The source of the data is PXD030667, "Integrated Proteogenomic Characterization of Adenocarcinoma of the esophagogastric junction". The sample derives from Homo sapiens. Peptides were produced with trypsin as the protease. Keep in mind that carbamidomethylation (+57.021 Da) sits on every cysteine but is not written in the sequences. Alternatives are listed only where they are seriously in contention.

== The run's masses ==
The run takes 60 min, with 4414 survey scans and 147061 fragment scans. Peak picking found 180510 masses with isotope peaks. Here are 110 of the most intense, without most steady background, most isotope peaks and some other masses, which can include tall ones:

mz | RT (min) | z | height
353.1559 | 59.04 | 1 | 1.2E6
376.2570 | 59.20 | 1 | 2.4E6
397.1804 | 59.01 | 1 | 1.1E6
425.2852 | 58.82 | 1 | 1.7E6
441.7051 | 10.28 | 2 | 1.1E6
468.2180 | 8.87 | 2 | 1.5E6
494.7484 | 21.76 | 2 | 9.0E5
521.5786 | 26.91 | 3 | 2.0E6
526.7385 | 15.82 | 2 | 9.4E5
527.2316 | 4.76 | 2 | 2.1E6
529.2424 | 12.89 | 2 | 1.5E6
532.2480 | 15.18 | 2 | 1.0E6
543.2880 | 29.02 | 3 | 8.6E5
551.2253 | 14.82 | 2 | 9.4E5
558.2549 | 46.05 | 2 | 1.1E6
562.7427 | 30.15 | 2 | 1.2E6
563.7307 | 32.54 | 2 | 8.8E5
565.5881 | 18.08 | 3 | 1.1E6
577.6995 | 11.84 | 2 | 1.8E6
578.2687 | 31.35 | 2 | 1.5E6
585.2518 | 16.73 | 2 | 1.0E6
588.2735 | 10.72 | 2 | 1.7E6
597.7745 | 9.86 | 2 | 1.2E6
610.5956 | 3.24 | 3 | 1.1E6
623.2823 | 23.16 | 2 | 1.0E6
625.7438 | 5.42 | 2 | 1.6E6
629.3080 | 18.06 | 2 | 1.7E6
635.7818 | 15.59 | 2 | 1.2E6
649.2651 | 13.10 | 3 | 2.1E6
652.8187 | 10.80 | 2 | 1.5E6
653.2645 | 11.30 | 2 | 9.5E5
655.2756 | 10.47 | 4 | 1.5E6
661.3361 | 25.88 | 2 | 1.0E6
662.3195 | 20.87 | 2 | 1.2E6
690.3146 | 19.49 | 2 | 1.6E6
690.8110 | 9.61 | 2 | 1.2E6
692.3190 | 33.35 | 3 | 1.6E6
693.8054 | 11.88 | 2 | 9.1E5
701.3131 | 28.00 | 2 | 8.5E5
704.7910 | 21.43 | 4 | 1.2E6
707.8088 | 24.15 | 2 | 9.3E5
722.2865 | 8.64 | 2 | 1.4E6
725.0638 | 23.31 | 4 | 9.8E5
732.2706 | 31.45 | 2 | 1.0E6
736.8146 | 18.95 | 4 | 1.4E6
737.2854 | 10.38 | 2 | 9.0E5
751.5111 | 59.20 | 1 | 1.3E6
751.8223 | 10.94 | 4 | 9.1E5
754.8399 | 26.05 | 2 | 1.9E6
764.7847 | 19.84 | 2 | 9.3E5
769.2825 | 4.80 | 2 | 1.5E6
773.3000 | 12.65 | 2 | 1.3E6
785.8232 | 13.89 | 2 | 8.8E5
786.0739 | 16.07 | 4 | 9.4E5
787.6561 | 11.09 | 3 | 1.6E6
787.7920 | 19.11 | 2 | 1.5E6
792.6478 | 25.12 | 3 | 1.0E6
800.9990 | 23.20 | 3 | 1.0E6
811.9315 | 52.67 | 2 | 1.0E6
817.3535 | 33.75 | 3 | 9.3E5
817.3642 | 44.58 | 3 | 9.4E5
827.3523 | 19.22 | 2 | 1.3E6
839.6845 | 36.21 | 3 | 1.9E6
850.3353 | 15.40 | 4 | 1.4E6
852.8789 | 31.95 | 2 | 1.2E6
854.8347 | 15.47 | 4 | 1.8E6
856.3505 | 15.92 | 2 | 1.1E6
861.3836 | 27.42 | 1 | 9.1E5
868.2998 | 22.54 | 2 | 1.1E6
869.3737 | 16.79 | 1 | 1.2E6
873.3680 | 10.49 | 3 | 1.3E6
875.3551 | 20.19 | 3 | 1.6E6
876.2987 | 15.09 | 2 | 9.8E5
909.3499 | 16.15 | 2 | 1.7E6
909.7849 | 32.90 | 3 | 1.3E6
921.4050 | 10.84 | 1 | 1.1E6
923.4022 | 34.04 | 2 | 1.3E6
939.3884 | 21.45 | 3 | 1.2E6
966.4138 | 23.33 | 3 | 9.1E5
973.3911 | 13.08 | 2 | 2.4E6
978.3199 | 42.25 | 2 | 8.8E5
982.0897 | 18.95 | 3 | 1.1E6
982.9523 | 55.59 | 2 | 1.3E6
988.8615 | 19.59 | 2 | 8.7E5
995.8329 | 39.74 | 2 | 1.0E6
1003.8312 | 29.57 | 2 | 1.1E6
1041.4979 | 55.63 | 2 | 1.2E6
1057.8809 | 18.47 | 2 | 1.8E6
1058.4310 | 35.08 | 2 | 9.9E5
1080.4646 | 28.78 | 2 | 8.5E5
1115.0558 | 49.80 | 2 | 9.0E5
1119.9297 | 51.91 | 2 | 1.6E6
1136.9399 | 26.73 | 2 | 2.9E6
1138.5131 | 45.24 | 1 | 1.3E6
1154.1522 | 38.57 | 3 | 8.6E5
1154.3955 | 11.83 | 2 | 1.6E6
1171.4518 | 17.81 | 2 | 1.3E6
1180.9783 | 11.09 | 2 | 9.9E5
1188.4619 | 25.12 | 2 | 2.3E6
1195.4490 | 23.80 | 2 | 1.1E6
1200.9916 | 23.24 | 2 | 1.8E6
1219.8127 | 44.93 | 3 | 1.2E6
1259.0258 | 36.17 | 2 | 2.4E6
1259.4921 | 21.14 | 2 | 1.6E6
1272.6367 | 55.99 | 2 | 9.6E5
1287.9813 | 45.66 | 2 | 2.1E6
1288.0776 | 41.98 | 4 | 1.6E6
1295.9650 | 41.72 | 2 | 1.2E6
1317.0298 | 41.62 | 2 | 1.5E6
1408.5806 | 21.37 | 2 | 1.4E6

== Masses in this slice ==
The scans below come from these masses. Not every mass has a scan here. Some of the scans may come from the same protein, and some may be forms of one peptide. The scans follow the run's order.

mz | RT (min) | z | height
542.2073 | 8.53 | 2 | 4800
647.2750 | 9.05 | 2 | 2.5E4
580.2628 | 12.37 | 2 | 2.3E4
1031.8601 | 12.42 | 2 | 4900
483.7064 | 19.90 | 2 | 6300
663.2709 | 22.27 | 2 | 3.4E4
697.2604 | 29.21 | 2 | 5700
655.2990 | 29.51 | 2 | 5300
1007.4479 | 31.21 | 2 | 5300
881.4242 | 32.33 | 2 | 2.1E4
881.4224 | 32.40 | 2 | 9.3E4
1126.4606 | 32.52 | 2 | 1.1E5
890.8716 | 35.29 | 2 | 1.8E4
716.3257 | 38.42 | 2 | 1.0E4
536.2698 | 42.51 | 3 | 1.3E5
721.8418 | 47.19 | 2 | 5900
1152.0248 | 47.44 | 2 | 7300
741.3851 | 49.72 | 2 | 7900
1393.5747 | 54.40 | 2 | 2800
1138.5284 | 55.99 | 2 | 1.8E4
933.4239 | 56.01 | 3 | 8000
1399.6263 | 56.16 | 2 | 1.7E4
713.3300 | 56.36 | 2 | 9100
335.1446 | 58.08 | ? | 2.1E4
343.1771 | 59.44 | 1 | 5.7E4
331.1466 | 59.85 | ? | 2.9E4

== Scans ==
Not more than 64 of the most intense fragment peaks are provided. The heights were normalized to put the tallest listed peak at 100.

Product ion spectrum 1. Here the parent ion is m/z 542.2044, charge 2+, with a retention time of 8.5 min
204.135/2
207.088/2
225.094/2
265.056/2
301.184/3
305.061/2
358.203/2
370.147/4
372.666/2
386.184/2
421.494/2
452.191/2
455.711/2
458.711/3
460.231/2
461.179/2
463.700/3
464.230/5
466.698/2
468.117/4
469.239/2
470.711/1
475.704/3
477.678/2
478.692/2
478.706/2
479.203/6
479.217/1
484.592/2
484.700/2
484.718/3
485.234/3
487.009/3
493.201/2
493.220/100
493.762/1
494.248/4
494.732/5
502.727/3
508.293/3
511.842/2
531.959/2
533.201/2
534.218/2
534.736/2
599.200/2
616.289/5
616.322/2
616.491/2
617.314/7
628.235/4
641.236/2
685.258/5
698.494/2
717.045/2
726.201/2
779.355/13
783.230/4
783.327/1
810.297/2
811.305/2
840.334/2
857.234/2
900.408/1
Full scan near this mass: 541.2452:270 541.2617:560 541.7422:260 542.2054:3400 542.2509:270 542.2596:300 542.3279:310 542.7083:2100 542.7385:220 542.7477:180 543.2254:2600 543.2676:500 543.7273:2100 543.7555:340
Assignment: S[Phospho]HYEEGPGK (confidence 0.99)
Peak annotations:
204.14  y2 +GK
301.18  y3 +P
358.20  y4 +G
616.29  y6 +EE
779.36  y7 +Y
458.71  y8^2 +H
305.06  b2 +S[Phospho]H
468.12  b3 +Y
726.20  b5 +EE
783.23  b6 +G
469.24  y5-H2O
207.09  b2-H3PO4
370.15  b3-H3PO4
628.24  b5-H3PO4
685.26  b6-H3PO4
493.22  parent-H3PO4^2
533.20  parent-H2O^2

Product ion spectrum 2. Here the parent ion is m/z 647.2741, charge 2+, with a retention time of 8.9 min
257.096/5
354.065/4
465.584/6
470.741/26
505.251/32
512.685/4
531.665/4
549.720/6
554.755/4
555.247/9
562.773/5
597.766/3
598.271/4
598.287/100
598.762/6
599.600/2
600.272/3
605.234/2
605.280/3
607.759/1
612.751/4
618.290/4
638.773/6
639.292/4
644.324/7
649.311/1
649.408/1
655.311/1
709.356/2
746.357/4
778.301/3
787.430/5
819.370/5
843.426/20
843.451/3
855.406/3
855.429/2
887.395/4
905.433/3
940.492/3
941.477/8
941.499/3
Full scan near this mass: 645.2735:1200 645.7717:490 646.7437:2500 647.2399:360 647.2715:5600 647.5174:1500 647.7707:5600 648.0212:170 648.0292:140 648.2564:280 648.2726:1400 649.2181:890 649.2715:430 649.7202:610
Assignment: ADS[Phospho]PPKEEQGR (confidence 0.99)
Peak annotations:
618.29  y5
843.43  y7 +PK
940.49  y8 +P
470.74  y8^2
354.07  b3 +ADS[Phospho]
600.27  y5-H2O
505.25  y9-H3PO4^2
562.77  y10-H3PO4^2
598.29  parent-H3PO4^2
638.77  parent-NH3^2
941.50  y8 iso1

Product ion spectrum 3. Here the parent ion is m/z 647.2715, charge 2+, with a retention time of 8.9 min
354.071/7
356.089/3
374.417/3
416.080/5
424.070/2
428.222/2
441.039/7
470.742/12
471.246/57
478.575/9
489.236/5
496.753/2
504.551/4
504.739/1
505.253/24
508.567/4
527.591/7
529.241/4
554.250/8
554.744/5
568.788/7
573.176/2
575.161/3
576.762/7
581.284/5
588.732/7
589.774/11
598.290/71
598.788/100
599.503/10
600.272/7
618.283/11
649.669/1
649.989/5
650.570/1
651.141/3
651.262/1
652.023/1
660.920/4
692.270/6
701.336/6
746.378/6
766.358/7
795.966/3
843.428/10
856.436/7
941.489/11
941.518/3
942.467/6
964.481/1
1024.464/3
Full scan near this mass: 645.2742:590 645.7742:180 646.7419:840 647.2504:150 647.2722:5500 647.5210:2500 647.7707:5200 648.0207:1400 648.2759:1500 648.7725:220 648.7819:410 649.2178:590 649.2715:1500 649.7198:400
The same precursor as scan 2 and at about the same time. The peaks in common include scan 2's b3, y5, y7 and y8^2.
Assignment: ADS[Phospho]PPKEEQGR (confidence 0.99)
Peak annotations:
489.24  y4
618.28  y5 +E
746.38  y6 +K
843.43  y7 +P
470.74  y8^2 +P
554.25  y9^2 +S[Phospho]
354.07  b3 +ADS[Phospho]
600.27  y5-H2O
505.25  y9-H3PO4^2
598.29  parent-H3PO4^2
598.79  parent-H3PO4^2 iso1

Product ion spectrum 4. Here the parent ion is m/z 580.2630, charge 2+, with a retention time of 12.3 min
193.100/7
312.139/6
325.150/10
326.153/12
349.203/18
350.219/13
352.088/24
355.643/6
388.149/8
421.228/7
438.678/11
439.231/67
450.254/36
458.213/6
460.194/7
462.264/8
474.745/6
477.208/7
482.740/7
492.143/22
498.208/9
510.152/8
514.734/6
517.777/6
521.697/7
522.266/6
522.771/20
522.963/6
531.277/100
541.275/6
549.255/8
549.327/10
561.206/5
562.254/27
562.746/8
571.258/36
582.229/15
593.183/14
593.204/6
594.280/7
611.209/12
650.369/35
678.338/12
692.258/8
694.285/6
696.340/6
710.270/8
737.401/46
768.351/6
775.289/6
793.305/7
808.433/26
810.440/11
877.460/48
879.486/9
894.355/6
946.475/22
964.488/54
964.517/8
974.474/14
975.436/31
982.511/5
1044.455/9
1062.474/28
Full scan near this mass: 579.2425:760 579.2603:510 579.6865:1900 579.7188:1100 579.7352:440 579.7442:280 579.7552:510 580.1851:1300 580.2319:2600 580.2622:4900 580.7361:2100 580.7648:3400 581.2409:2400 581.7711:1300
Assignment: PSS[Phospho]ASTVTTTK (confidence 0.98)
Peak annotations:
349.20  y3 +TTK
450.25  y4 +T
549.33  y5 +V
650.37  y6 +T
737.40  y7 +S
808.43  y8 +A
975.44  y9 +S[Phospho]
1062.47  y10 +S
352.09  b3 +PSS[Phospho]
510.15  b5 +AS
611.21  b6 +T
710.27  b7 +V
877.46  y9-H3PO4
439.23  y9-H3PO4^2
964.49  y10-H3PO4
1044.46  y10-H2O
325.15  b4-H3PO4
492.14  b5-H2O
593.20  b6-H2O
692.26  b7-H2O
793.31  b8-H2O
894.36  b9-H2O
531.28  parent-H3PO4^2
571.26  parent-H2O^2

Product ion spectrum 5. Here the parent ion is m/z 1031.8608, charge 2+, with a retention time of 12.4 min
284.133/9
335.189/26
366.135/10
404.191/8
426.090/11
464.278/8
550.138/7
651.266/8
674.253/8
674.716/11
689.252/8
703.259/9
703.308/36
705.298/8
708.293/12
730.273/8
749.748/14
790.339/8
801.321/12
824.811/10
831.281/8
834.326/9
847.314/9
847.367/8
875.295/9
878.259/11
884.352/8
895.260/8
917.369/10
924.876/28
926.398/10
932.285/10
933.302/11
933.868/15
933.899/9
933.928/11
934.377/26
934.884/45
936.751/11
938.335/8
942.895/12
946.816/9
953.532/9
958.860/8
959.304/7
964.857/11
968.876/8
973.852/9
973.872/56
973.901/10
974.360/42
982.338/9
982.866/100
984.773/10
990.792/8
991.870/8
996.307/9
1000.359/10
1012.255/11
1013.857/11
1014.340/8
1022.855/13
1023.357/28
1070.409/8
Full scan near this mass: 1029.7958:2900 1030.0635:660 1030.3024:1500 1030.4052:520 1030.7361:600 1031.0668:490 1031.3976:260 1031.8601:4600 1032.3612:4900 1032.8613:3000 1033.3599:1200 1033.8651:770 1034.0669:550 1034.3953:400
Assignment: VTSDYHSGSS[Phospho]SS[Phospho]DEETSK (confidence 0.30); VTSDYHSGSSS[Phospho]S[Phospho]DEETSK (confidence 0.25); VTSDYHSGSS[Phospho]S[Phospho]SDEETSK (confidence 0.10); VTSDYHSGS[Phospho]SSS[Phospho]DEETSK (confidence 0.10)
Localization is not certain.
Peak annotations (first sequence):
335.19  y3 +TSK
708.29  y6 +DEE
875.30  y7 +S[Phospho]
982.34  y17^2
703.31  b6
790.34  b7 +S
847.37  b8 +G
934.38  b9 +S
982.87  parent-H3PO4^2
1022.86  parent-H2O^2
1023.36  parent-NH3^2

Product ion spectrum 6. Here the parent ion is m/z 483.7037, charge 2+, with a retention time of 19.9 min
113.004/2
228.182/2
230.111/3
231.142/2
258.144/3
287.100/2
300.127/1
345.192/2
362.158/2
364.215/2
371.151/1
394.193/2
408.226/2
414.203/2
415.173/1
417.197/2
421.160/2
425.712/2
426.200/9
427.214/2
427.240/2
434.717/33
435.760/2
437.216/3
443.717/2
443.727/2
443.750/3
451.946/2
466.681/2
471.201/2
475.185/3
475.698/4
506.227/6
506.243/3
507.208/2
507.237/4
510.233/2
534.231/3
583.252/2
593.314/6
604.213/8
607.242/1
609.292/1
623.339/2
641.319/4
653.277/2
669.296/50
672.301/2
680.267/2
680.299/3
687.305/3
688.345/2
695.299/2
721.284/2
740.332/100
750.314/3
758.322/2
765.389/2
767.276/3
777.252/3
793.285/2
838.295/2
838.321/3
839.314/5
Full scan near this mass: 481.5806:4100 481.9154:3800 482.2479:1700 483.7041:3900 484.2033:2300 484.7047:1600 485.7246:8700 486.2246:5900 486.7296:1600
Assignment: KAYS[Phospho]FDR (confidence 0.95)
Peak annotations:
437.22  y3 +FDR
604.21  y4 +S[Phospho]
767.28  y5 +Y
838.32  y6 +A
506.24  y4-H3PO4
669.30  y5-H3PO4
740.33  y6-H3PO4
345.19  b3-H2O
434.72  parent-H3PO4^2
475.19  parent-NH3^2

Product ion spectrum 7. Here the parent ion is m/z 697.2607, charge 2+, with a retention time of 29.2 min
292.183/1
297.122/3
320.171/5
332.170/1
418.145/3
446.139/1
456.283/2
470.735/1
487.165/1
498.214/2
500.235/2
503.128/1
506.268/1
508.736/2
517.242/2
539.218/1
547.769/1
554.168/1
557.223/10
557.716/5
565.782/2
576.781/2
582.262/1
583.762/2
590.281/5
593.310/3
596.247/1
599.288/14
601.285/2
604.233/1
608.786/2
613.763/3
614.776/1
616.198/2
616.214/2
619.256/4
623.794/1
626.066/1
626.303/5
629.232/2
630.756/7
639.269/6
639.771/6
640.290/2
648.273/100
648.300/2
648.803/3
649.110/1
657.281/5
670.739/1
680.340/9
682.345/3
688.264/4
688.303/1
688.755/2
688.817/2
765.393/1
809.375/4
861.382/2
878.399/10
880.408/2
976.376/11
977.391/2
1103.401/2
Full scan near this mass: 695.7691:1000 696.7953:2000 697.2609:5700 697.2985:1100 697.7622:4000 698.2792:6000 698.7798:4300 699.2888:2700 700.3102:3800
Assignment: S[Phospho]LHS[Phospho]ESSMSLR (confidence 0.99)
Peak annotations:
506.27  y4
593.31  y5 +S
680.34  y6 +S
809.38  y7 +E
976.38  y8 +S[Phospho]
557.22  y9^2 +H
613.76  y10^2 +L
418.15  b3 +S[Phospho]LH
878.40  y8-H3PO4
320.17  b3-H3PO4
487.17  b4-H3PO4
616.21  b5-H3PO4
648.27  parent-H3PO4^2
688.26  parent-H2O^2
688.76  parent-NH3^2

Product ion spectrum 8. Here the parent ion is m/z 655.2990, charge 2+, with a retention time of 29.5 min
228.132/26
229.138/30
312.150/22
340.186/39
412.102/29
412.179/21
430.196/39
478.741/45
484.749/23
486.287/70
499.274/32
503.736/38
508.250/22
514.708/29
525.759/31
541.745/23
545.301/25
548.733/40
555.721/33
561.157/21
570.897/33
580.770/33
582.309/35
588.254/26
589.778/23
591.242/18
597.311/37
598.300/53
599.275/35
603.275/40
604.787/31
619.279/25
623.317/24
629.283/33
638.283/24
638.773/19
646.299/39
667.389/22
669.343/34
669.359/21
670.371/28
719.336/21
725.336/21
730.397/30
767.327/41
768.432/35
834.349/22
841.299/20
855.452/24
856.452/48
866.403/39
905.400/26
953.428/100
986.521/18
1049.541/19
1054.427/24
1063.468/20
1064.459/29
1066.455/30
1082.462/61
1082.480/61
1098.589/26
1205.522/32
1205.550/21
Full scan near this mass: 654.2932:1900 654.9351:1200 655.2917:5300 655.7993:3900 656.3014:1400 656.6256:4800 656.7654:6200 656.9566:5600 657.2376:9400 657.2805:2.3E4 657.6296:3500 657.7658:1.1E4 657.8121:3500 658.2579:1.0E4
Assignment: NLESVNS[Phospho]PIEK (confidence 0.99)
Peak annotations:
486.29  y4
767.33  y6 +NS[Phospho]
866.40  y7 +V
953.43  y8 +S
1082.48  y9 +E
541.75  y9^2
228.13  b2 +NL
669.36  y6-H3PO4
768.43  y7-H3PO4
855.45  y8-H3PO4
1064.46  y9-H2O
589.78  y10-NH3^2
646.30  parent-H2O^2
340.19  int PIE

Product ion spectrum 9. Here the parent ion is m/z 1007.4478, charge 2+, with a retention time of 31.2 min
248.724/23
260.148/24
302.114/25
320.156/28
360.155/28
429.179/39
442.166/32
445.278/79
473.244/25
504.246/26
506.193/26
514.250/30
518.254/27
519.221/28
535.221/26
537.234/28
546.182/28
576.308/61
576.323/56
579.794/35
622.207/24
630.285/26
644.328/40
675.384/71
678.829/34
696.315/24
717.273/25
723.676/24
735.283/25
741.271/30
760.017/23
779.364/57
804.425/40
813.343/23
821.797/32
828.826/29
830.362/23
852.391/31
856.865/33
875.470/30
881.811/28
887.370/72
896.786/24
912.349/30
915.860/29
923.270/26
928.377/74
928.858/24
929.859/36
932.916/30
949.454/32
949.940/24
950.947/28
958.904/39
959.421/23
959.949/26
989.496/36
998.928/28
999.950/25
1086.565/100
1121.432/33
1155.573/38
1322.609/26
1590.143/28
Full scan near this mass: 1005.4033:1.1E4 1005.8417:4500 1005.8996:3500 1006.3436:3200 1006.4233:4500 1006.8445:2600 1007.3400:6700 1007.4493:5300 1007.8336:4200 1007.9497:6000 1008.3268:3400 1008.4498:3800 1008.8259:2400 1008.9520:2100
Assignment: ITSGNSSNS[Phospho]PNAEVMAVQK (confidence 0.65); ITSGNSS[Phospho]NSPNAEVMAVQK (confidence 0.15); ITSGNS[Phospho]SNSPNAEVMAVQK (confidence 0.15)
Localization is not certain.
Peak annotations (first sequence):
445.28  y4
576.32  y5 +M
675.38  y6 +V
804.43  y7 +E
875.47  y8 +A
989.50  y9 +N
1086.57  y10 +P
856.87  y16^2
473.24  b5
1155.57  y11-H3PO4
678.83  y13-H3PO4^2
779.36  y15-H3PO4^2
630.29  b7-NH3
830.36  b9-H3PO4
1121.43  b11-H2O
998.93  parent-NH3^2

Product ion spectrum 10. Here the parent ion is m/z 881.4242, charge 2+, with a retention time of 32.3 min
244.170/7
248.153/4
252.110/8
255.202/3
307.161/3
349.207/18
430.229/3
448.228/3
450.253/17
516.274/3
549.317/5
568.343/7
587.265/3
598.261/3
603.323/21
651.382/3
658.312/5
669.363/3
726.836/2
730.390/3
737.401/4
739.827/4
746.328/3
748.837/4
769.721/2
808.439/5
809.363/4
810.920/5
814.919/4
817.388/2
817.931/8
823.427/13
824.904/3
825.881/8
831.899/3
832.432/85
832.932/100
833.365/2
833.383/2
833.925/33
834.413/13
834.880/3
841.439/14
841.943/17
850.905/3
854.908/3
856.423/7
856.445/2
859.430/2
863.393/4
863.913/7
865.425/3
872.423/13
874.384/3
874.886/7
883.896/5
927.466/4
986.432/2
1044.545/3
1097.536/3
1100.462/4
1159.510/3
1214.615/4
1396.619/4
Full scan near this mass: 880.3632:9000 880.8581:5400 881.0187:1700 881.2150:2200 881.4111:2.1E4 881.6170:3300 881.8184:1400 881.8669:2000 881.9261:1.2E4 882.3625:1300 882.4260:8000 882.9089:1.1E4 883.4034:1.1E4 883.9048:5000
Compared with scan 4, this peptide measures about 602.32 Da heavier. Shared peaks include scan 4's y3, y4, y5, y7 and y8.
Assignment: GFLERPSS[Phospho]ASTVTTTK (confidence 0.60); GFLERPS[Phospho]SASTVTTTK (confidence 0.40)
Localization is not certain.
Peak annotations (first sequence):
349.21  y3 +TTK
450.25  y4 +T
549.32  y5 +V
737.40  y7 +ST
808.44  y8 +A
1159.51  y11 +PSS[Phospho]
658.31  y12^2 +R
603.32  b5
730.39  y14-H3PO4^2
856.42  b8-H3PO4
927.47  b9-H3PO4
598.26  b11-H2O^2
1214.62  b12-H3PO4
1396.62  b13-NH3
748.84  b14-H2O^2
832.43  parent-H3PO4^2
872.42  parent-H2O^2
832.93  parent-H3PO4^2 iso1

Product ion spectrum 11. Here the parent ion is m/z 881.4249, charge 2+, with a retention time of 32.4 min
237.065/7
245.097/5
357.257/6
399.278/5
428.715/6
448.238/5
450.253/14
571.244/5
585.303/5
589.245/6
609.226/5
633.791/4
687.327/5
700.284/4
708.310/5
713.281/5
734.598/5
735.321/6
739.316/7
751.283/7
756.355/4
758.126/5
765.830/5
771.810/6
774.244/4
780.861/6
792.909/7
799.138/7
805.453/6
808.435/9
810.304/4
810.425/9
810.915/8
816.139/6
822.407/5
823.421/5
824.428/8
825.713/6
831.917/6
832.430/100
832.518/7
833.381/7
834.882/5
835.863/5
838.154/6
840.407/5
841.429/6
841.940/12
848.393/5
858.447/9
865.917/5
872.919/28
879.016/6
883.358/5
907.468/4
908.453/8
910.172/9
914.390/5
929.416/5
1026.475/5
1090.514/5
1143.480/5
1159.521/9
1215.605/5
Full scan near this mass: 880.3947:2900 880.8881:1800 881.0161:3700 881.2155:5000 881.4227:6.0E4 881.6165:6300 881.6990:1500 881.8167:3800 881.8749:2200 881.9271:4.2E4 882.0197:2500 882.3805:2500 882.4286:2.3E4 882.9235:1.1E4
Assignment: GFLERPSS[Phospho]ASTVTTTK (confidence 0.30); GFLERPS[Phospho]SASTVTTTK (confidence 0.20); GFLERPSSAS[Phospho]TVTTTK (confidence 0.05)
Localization is not certain.
Peak annotations (first sequence):
450.25  y4
808.44  y8
1159.52  y11 +PSS[Phospho]
585.30  b5-H2O
428.72  b8-H3PO4^2
832.43  parent-H3PO4^2
872.92  parent-NH3^2

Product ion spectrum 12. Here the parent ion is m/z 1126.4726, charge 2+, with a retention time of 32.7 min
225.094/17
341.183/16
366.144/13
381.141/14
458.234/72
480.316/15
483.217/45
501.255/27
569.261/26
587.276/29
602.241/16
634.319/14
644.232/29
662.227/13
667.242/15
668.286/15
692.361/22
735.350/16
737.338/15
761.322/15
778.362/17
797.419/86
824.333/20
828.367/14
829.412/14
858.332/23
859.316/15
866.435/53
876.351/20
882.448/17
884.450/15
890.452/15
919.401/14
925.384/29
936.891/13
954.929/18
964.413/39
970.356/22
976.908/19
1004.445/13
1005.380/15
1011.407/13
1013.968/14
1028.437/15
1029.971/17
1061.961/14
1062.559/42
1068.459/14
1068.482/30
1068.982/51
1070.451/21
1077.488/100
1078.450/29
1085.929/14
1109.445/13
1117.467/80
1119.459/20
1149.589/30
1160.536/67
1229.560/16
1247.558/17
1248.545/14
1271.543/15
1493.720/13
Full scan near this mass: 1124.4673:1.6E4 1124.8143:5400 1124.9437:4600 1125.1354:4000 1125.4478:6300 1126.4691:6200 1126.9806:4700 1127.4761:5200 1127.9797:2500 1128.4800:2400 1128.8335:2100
Assignment: EGLSNCNTESPVS[Phospho]PLESHSK (confidence 0.99)
Peak annotations:
458.23  y4
587.28  y5 +E
797.42  y7 +PL
964.41  y8 +S[Phospho]
1160.54  y10 +PV
1247.56  y11 +S
976.91  y17^2
1061.96  y19^2 +GL
876.35  b8
1005.38  b9 +E
569.26  y5-H2O
866.44  y8-H3PO4
1062.56  y10-H3PO4
1149.59  y11-H3PO4
1229.56  y11-H2O
1493.72  y14-H3PO4
483.22  b5-H2O
644.23  b6-NH3
858.33  b8-H2O
859.32  b8-NH3
1271.54  b12-NH3
1004.45  b19-H3PO4^2
1077.49  parent-H3PO4^2
1117.47  parent-H2O^2

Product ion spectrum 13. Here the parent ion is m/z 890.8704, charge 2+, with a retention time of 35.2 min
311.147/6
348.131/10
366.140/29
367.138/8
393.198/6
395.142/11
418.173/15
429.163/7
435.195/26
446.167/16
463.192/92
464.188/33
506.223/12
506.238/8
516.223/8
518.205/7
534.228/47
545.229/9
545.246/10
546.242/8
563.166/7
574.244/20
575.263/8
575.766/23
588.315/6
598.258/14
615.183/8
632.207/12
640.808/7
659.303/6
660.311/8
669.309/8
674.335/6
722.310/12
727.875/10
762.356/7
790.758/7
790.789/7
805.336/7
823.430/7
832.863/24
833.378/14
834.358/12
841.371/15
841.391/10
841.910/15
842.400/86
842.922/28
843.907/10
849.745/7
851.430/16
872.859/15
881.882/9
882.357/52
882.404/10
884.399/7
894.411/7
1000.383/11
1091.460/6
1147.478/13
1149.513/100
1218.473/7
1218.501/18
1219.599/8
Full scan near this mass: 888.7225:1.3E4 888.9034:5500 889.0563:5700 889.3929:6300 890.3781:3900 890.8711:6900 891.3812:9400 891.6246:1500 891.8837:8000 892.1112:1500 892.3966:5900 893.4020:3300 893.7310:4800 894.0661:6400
Assignment: TCTTVAFTQVNS[Phospho]EDK (confidence 0.75); TCTTVAFT[Phospho]QVNSEDK (confidence 0.15)
Localization is not certain.
Peak annotations (first sequence):
1000.38  y8
1147.48  y9 +F
574.24  y9^2
1218.50  y10 +A
659.30  y11^2 +V
464.19  b4
882.40  b8
1219.60  y11-H3PO4
446.17  b4-H2O
545.25  b5-H2O
841.91  parent-H3PO4^2
881.88  parent-H2O^2
882.36  parent-NH3^2

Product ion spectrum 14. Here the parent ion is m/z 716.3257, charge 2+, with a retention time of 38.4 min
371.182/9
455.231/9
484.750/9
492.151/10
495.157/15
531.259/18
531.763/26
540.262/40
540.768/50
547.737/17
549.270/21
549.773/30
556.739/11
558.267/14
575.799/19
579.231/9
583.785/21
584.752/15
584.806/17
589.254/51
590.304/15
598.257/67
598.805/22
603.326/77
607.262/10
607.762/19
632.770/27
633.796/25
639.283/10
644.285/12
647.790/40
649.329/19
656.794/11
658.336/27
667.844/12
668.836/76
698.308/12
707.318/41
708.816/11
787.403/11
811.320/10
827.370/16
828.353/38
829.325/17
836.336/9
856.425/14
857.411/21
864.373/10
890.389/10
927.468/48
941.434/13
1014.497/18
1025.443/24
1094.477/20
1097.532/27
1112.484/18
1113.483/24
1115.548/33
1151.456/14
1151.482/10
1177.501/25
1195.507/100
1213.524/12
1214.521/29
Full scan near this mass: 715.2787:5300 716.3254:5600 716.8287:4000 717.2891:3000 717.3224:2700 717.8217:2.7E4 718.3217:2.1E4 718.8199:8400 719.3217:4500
Assignment: GFLERPSS[Phospho]ASTVT (confidence 0.95)
Peak annotations:
829.33  y8
603.33  b5
787.40  b7 +PS
1025.44  b9 +S[Phospho]A
1112.48  b10 +S
556.74  b10^2
1213.52  b11 +T
607.26  b11^2
656.79  b12^2 +V
811.32  y8-H2O
856.43  b8-H3PO4
927.47  b9-H3PO4
1014.50  b10-H3PO4
1094.48  b10-H2O
547.74  b10-H2O^2
1115.55  b11-H3PO4
1195.51  b11-H2O
558.27  b11-H3PO4^2
598.26  b11-H2O^2
647.79  b12-H2O^2
707.32  parent-H2O^2
1113.48  b10 iso1

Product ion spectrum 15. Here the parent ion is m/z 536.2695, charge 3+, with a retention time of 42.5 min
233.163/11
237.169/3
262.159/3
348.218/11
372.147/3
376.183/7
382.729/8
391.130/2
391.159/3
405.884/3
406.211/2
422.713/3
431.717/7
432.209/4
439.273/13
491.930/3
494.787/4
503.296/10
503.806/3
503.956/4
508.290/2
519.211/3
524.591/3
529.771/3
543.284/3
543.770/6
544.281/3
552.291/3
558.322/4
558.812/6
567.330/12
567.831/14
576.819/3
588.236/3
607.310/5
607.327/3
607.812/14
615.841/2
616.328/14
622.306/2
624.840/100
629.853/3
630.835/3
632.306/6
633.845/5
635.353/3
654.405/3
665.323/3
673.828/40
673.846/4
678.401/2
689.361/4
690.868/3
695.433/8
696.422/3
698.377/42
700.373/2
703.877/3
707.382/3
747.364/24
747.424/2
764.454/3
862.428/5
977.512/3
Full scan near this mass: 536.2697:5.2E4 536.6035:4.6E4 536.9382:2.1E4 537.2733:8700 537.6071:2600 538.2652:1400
Assignment: no confident match

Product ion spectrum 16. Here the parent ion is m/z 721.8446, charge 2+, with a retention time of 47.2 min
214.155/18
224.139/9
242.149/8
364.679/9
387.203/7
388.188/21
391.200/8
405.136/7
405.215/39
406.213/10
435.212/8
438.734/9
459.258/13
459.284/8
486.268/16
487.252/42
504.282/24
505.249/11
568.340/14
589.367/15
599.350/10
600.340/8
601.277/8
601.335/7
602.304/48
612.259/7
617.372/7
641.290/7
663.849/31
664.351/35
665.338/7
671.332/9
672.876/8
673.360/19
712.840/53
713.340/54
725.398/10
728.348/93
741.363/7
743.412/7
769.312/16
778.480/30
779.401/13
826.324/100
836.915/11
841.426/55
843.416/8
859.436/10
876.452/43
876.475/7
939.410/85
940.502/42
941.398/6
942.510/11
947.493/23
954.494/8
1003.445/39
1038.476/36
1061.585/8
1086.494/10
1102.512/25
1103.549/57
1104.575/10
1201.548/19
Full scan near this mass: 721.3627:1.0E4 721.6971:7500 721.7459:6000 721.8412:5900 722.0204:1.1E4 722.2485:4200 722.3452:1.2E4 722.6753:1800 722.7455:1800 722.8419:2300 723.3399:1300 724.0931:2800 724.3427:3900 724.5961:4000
Assignment: QLYVLGS[Phospho]PAMQR (confidence 0.99)
Peak annotations:
505.25  y4
602.30  y5 +P
769.31  y6 +S[Phospho]
826.32  y7 +G
939.41  y8 +L
1038.48  y9 +V
1201.55  y10 +Y
601.28  y10^2
242.15  b2 +QL
405.22  b3 +Y
504.28  b4 +V
617.37  b5 +L
671.33  y6-H3PO4
728.35  y7-H3PO4
364.68  y7-H3PO4^2
841.43  y8-H3PO4
940.50  y9-H3PO4
1103.55  y10-H3PO4
224.14  b2-H2O
387.20  b3-H2O
388.19  b3-NH3
486.27  b4-H2O
487.25  b4-NH3
599.35  b5-H2O
600.34  b5-NH3
743.41  b7-H3PO4
214.16  a2
589.37  a5
712.84  parent-H2O^2
713.34  parent-NH3^2

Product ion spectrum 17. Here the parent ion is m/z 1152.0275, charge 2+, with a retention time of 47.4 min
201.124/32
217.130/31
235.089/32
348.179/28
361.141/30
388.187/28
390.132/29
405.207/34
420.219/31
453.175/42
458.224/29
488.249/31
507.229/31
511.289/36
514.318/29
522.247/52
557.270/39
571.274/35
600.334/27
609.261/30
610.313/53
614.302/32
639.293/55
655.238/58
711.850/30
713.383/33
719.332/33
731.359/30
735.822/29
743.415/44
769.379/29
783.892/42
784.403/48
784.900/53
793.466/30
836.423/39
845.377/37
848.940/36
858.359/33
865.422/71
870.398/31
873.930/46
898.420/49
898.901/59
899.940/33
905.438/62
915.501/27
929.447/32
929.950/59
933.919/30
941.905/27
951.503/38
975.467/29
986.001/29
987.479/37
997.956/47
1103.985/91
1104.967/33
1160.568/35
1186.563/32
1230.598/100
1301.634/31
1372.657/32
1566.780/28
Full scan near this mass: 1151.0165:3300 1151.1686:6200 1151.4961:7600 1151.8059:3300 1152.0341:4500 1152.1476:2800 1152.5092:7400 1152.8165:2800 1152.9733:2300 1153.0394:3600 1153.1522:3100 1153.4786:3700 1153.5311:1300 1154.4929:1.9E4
Assignment: EMEVKPSSVTAAAS[Phospho]PVYQISE (confidence 0.90)
Peak annotations:
235.09  y2 +SE
348.18  y3 +I
639.29  y5 +YQ
390.13  b3 +EME
987.48  b9
1230.60  b12 +TAA
1301.63  b13 +A
458.22  y4-H2O
975.47  y9-H3PO4
870.40  b8-H2O
571.27  b11-H2O^2
1566.78  b16-H3PO4
783.89  b16-H3PO4^2
865.42  b17-H3PO4^2
929.45  b18-H3PO4^2
986.00  b19-H3PO4^2
488.25  int MEVK
929.95  b18-H3PO4^2 iso1

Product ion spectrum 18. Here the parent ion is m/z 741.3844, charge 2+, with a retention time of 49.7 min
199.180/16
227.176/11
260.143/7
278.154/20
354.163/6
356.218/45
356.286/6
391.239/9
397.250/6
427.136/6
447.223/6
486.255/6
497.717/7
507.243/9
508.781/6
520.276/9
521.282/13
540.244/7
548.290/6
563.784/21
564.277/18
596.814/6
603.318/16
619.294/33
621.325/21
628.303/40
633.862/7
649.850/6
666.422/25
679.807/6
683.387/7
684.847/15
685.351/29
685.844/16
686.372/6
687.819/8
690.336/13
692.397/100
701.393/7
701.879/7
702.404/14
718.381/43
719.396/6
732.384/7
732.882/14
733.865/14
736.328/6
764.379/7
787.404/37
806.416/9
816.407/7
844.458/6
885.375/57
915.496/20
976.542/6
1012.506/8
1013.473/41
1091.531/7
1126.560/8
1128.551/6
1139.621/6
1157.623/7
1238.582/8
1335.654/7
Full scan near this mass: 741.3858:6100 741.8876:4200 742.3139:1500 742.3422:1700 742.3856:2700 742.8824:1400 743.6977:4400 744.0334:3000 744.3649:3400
Assignment: LLELKS[Phospho]PTELMK (confidence 0.99)
Peak annotations:
278.15  y2 +MK
391.24  y3 +L
520.28  y4 +E
621.33  y5 +T
718.38  y6 +P
885.38  y7 +S[Phospho]
1013.47  y8 +K
507.24  y8^2
1126.56  y9 +L
563.78  y9^2
628.30  y10^2 +E
684.85  y11^2 +L
227.18  b2 +LL
356.22  b3 +E
1091.53  b9
1335.65  b11 +LM
260.14  y2-H2O
603.32  y5-H2O
787.40  y7-H3PO4
915.50  y8-H3PO4
1157.62  y10-H3PO4
1238.58  y10-NH3
619.29  y10-H2O^2
666.42  b6-H3PO4
199.18  a2
692.40  parent-H3PO4^2
732.38  parent-H2O^2
732.88  parent-NH3^2

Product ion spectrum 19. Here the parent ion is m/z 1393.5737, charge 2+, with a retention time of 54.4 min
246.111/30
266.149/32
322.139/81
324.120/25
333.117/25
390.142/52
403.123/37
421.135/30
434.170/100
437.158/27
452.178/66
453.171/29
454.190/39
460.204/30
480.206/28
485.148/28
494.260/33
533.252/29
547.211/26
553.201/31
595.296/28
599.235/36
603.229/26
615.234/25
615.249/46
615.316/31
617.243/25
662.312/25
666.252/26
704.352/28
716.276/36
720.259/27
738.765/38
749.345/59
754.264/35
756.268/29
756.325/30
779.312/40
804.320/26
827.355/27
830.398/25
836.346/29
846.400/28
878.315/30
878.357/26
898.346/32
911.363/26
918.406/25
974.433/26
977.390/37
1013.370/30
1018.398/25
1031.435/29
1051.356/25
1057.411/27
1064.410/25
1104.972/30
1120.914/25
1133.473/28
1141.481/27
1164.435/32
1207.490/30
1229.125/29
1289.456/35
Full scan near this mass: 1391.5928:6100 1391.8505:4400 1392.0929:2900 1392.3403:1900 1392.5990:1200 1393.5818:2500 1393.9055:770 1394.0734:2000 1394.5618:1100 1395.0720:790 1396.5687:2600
Assignment: unknown

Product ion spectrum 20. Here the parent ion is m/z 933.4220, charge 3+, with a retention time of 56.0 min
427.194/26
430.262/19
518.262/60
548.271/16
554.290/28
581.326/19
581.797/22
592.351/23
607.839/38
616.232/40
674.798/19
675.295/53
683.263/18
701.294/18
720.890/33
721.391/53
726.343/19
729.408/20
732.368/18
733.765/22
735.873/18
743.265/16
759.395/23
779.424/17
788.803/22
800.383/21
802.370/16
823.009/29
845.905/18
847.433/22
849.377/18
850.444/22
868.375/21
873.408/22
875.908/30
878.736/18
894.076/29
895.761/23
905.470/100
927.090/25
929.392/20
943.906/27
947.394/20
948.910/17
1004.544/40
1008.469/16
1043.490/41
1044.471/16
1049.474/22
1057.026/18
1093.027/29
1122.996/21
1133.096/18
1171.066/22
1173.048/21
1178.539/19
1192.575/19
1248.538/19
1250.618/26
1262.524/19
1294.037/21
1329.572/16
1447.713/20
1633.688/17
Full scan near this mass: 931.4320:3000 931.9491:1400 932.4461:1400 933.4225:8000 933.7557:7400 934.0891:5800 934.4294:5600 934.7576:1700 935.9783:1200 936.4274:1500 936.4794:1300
Assignment: S[Phospho]TFSLPEEEEEPEPLVFAEQPSVK (confidence 0.55); STFS[Phospho]LPEEEEEPEPLVFAEQPSVK (confidence 0.25); ST[Phospho]FSLPEEEEEPEPLVFAEQPSVK (confidence 0.05)
Localization is not certain.
Peak annotations (first sequence):
430.26  y4
905.47  y8
1004.54  y9 +V
607.84  y11^2 +PL
720.89  y13^2 +PE
1043.49  y18^2
616.23  b5
518.26  b5-H3PO4
873.41  b8-H3PO4
743.27  int PEEEEE
721.39  y13^2 iso1

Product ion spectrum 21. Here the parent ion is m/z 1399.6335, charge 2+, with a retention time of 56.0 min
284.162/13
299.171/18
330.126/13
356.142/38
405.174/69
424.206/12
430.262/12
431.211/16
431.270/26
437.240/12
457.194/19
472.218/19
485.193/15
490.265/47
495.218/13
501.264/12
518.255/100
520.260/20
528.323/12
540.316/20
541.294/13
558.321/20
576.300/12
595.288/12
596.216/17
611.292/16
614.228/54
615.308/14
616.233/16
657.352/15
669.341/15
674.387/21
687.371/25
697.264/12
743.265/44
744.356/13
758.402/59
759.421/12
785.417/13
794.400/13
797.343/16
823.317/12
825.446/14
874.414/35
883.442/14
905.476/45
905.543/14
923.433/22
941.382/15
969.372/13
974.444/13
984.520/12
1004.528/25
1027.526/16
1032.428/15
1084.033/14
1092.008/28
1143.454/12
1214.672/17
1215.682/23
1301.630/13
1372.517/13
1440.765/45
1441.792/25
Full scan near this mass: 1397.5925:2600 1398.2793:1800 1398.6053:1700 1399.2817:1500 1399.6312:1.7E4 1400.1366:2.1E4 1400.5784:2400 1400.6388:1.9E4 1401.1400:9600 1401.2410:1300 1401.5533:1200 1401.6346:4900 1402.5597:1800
Assignment: S[Phospho]TFSLPEEEEEPEPLVFAEQPSVK (confidence 0.65); STFS[Phospho]LPEEEEEPEPLVFAEQPSVK (confidence 0.30)
Localization is not certain.
Peak annotations (first sequence):
430.26  y4
558.32  y5 +Q
687.37  y6 +E
758.40  y7 +A
905.48  y8 +F
1004.53  y9 +V
1214.67  y11 +PL
1440.77  y13 +PE
785.42  y14^2 +E
1092.01  y19^2
616.23  b5
540.32  y5-H2O
541.29  y5-NH3
669.34  y6-H2O
405.17  b4-H3PO4
518.26  b5-H3PO4
615.31  b6-H3PO4
744.36  b7-H3PO4
356.14  int PEE
437.24  int PEPL
614.23  int PEEEE
743.27  int PEEEEE
1215.68  y11 iso1

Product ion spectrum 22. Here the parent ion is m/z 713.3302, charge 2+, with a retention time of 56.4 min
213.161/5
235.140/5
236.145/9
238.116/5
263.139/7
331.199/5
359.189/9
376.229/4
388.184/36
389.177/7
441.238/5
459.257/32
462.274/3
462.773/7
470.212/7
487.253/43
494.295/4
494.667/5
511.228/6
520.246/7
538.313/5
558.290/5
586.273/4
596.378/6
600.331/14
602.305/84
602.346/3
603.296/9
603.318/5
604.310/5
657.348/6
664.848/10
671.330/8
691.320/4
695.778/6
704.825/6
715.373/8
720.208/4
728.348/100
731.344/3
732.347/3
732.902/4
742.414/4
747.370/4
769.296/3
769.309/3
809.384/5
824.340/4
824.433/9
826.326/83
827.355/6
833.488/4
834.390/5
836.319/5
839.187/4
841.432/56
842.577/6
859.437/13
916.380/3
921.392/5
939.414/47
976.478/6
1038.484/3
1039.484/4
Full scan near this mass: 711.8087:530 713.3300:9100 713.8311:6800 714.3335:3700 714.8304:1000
Relative to scan 16, the neutral mass is about 17.03 Da lighter. Shared peaks include scan 16's y5, y6, y7, y8 and y9. Shifted by that mass: scan 16's b3 to 388.18, b4 to 487.25, b5 to 600.33.
Assignment: [Gln->pyro-Glu]-QLYVLGS[Phospho]PAMQR (confidence 0.90)
Peak annotations:
602.31  y5
769.31  y6 +S[Phospho]
826.33  y7 +G
939.41  y8 +L
470.21  y8^2
1038.48  y9 +V
388.18  b3 +[Gln->pyro-Glu]-QLY
487.25  b4 +V
600.33  b5 +L
657.35  b6 +G
671.33  y6-H3PO4
728.35  y7-H3PO4
841.43  y8-H3PO4
921.39  y8-H2O
511.23  y9-NH3^2
459.26  a4
704.83  parent-NH3^2
263.14  int YV
1039.48  y9 iso1

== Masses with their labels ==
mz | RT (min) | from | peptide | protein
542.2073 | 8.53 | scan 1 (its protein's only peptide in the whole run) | S[Phospho]HYEEGPGK | COX7C (rests on one peptide)
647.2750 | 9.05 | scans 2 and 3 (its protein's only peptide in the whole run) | ADS[Phospho]PPKEEQGR | ELAC1 (rests on one peptide)
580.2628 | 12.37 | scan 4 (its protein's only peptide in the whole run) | PSS[Phospho]ASTVTTTK | VSIG2 (rests on one peptide)
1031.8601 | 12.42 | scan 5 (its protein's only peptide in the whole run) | VTSDYHSGSS[Phospho]SS[Phospho]DEETSK (only a guess) | BTG3, if the peptide is right (rests on one peptide)
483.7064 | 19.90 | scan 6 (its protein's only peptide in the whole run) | KAYS[Phospho]FDR | PLEKHG4 (rests on one peptide)
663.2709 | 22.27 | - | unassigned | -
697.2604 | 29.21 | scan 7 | S[Phospho]LHS[Phospho]ESSMSLR | TRAF7
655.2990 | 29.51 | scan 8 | NLESVNS[Phospho]PIEK | ATF7IP2
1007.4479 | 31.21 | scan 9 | ITSGNSSNS[Phospho]PNAEVMAVQK (site uncertain) | ATF7IP2
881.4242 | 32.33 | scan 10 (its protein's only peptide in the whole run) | GFLERPSS[Phospho]ASTVTTTK (site uncertain) | VSIG2 (rests on one peptide)
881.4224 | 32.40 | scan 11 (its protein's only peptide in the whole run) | GFLERPSS[Phospho]ASTVTTTK (only a guess) | VSIG2, if the peptide is right (rests on one peptide)
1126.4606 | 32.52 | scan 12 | EGLSNCNTESPVS[Phospho]PLESHSK | ATF7IP2
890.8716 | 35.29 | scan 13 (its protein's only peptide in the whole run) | TCTTVAFTQVNS[Phospho]EDK (site uncertain) | RPL7A (rests on one peptide)
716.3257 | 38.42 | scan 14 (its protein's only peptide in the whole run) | GFLERPSS[Phospho]ASTVT | VSIG2 (rests on one peptide)
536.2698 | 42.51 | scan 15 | unassigned | -
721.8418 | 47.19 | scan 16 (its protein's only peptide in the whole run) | QLYVLGS[Phospho]PAMQR | UBA7 (rests on one peptide)
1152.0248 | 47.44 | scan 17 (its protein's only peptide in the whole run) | EMEVKPSSVTAAAS[Phospho]PVYQISE | BTG3 (rests on one peptide)
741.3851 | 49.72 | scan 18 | LLELKS[Phospho]PTELMK | CEP350
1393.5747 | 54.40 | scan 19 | unassigned | -
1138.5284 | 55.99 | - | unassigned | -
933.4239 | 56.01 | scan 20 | S[Phospho]TFSLPEEEEEPEPLVFAEQPSVK (site uncertain) | TRAF7
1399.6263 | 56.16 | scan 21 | S[Phospho]TFSLPEEEEEPEPLVFAEQPSVK (site uncertain) | TRAF7
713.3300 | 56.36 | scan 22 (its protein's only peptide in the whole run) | [Gln->pyro-Glu]-QLYVLGS[Phospho]PAMQR | UBA7 (rests on one peptide)
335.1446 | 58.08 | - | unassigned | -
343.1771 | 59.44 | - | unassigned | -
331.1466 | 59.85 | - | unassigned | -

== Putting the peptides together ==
- Scans 4, 10 and 14: 3 peptides of V-set and immunoglobulin domain-containing protein 2 (VSIG2, Q96IQ7). These scans cover residues 305-320 of its 327 residues. Scan 11 may belong here too.
- Scans 7, 20 and 21: 2 peptides of E3 ubiquitin-protein ligase TRAF7 (TRAF7, Q6Q0C0). These scans cover residues 94-128 of its 670 residues.
- Scans 8, 9 and 12: 3 peptides of Activating transcription factor 7-interacting protein 2 (ATF7IP2, Q5U623). These scans cover residues 410-420, 480-498 and 509-528 of its 682 residues.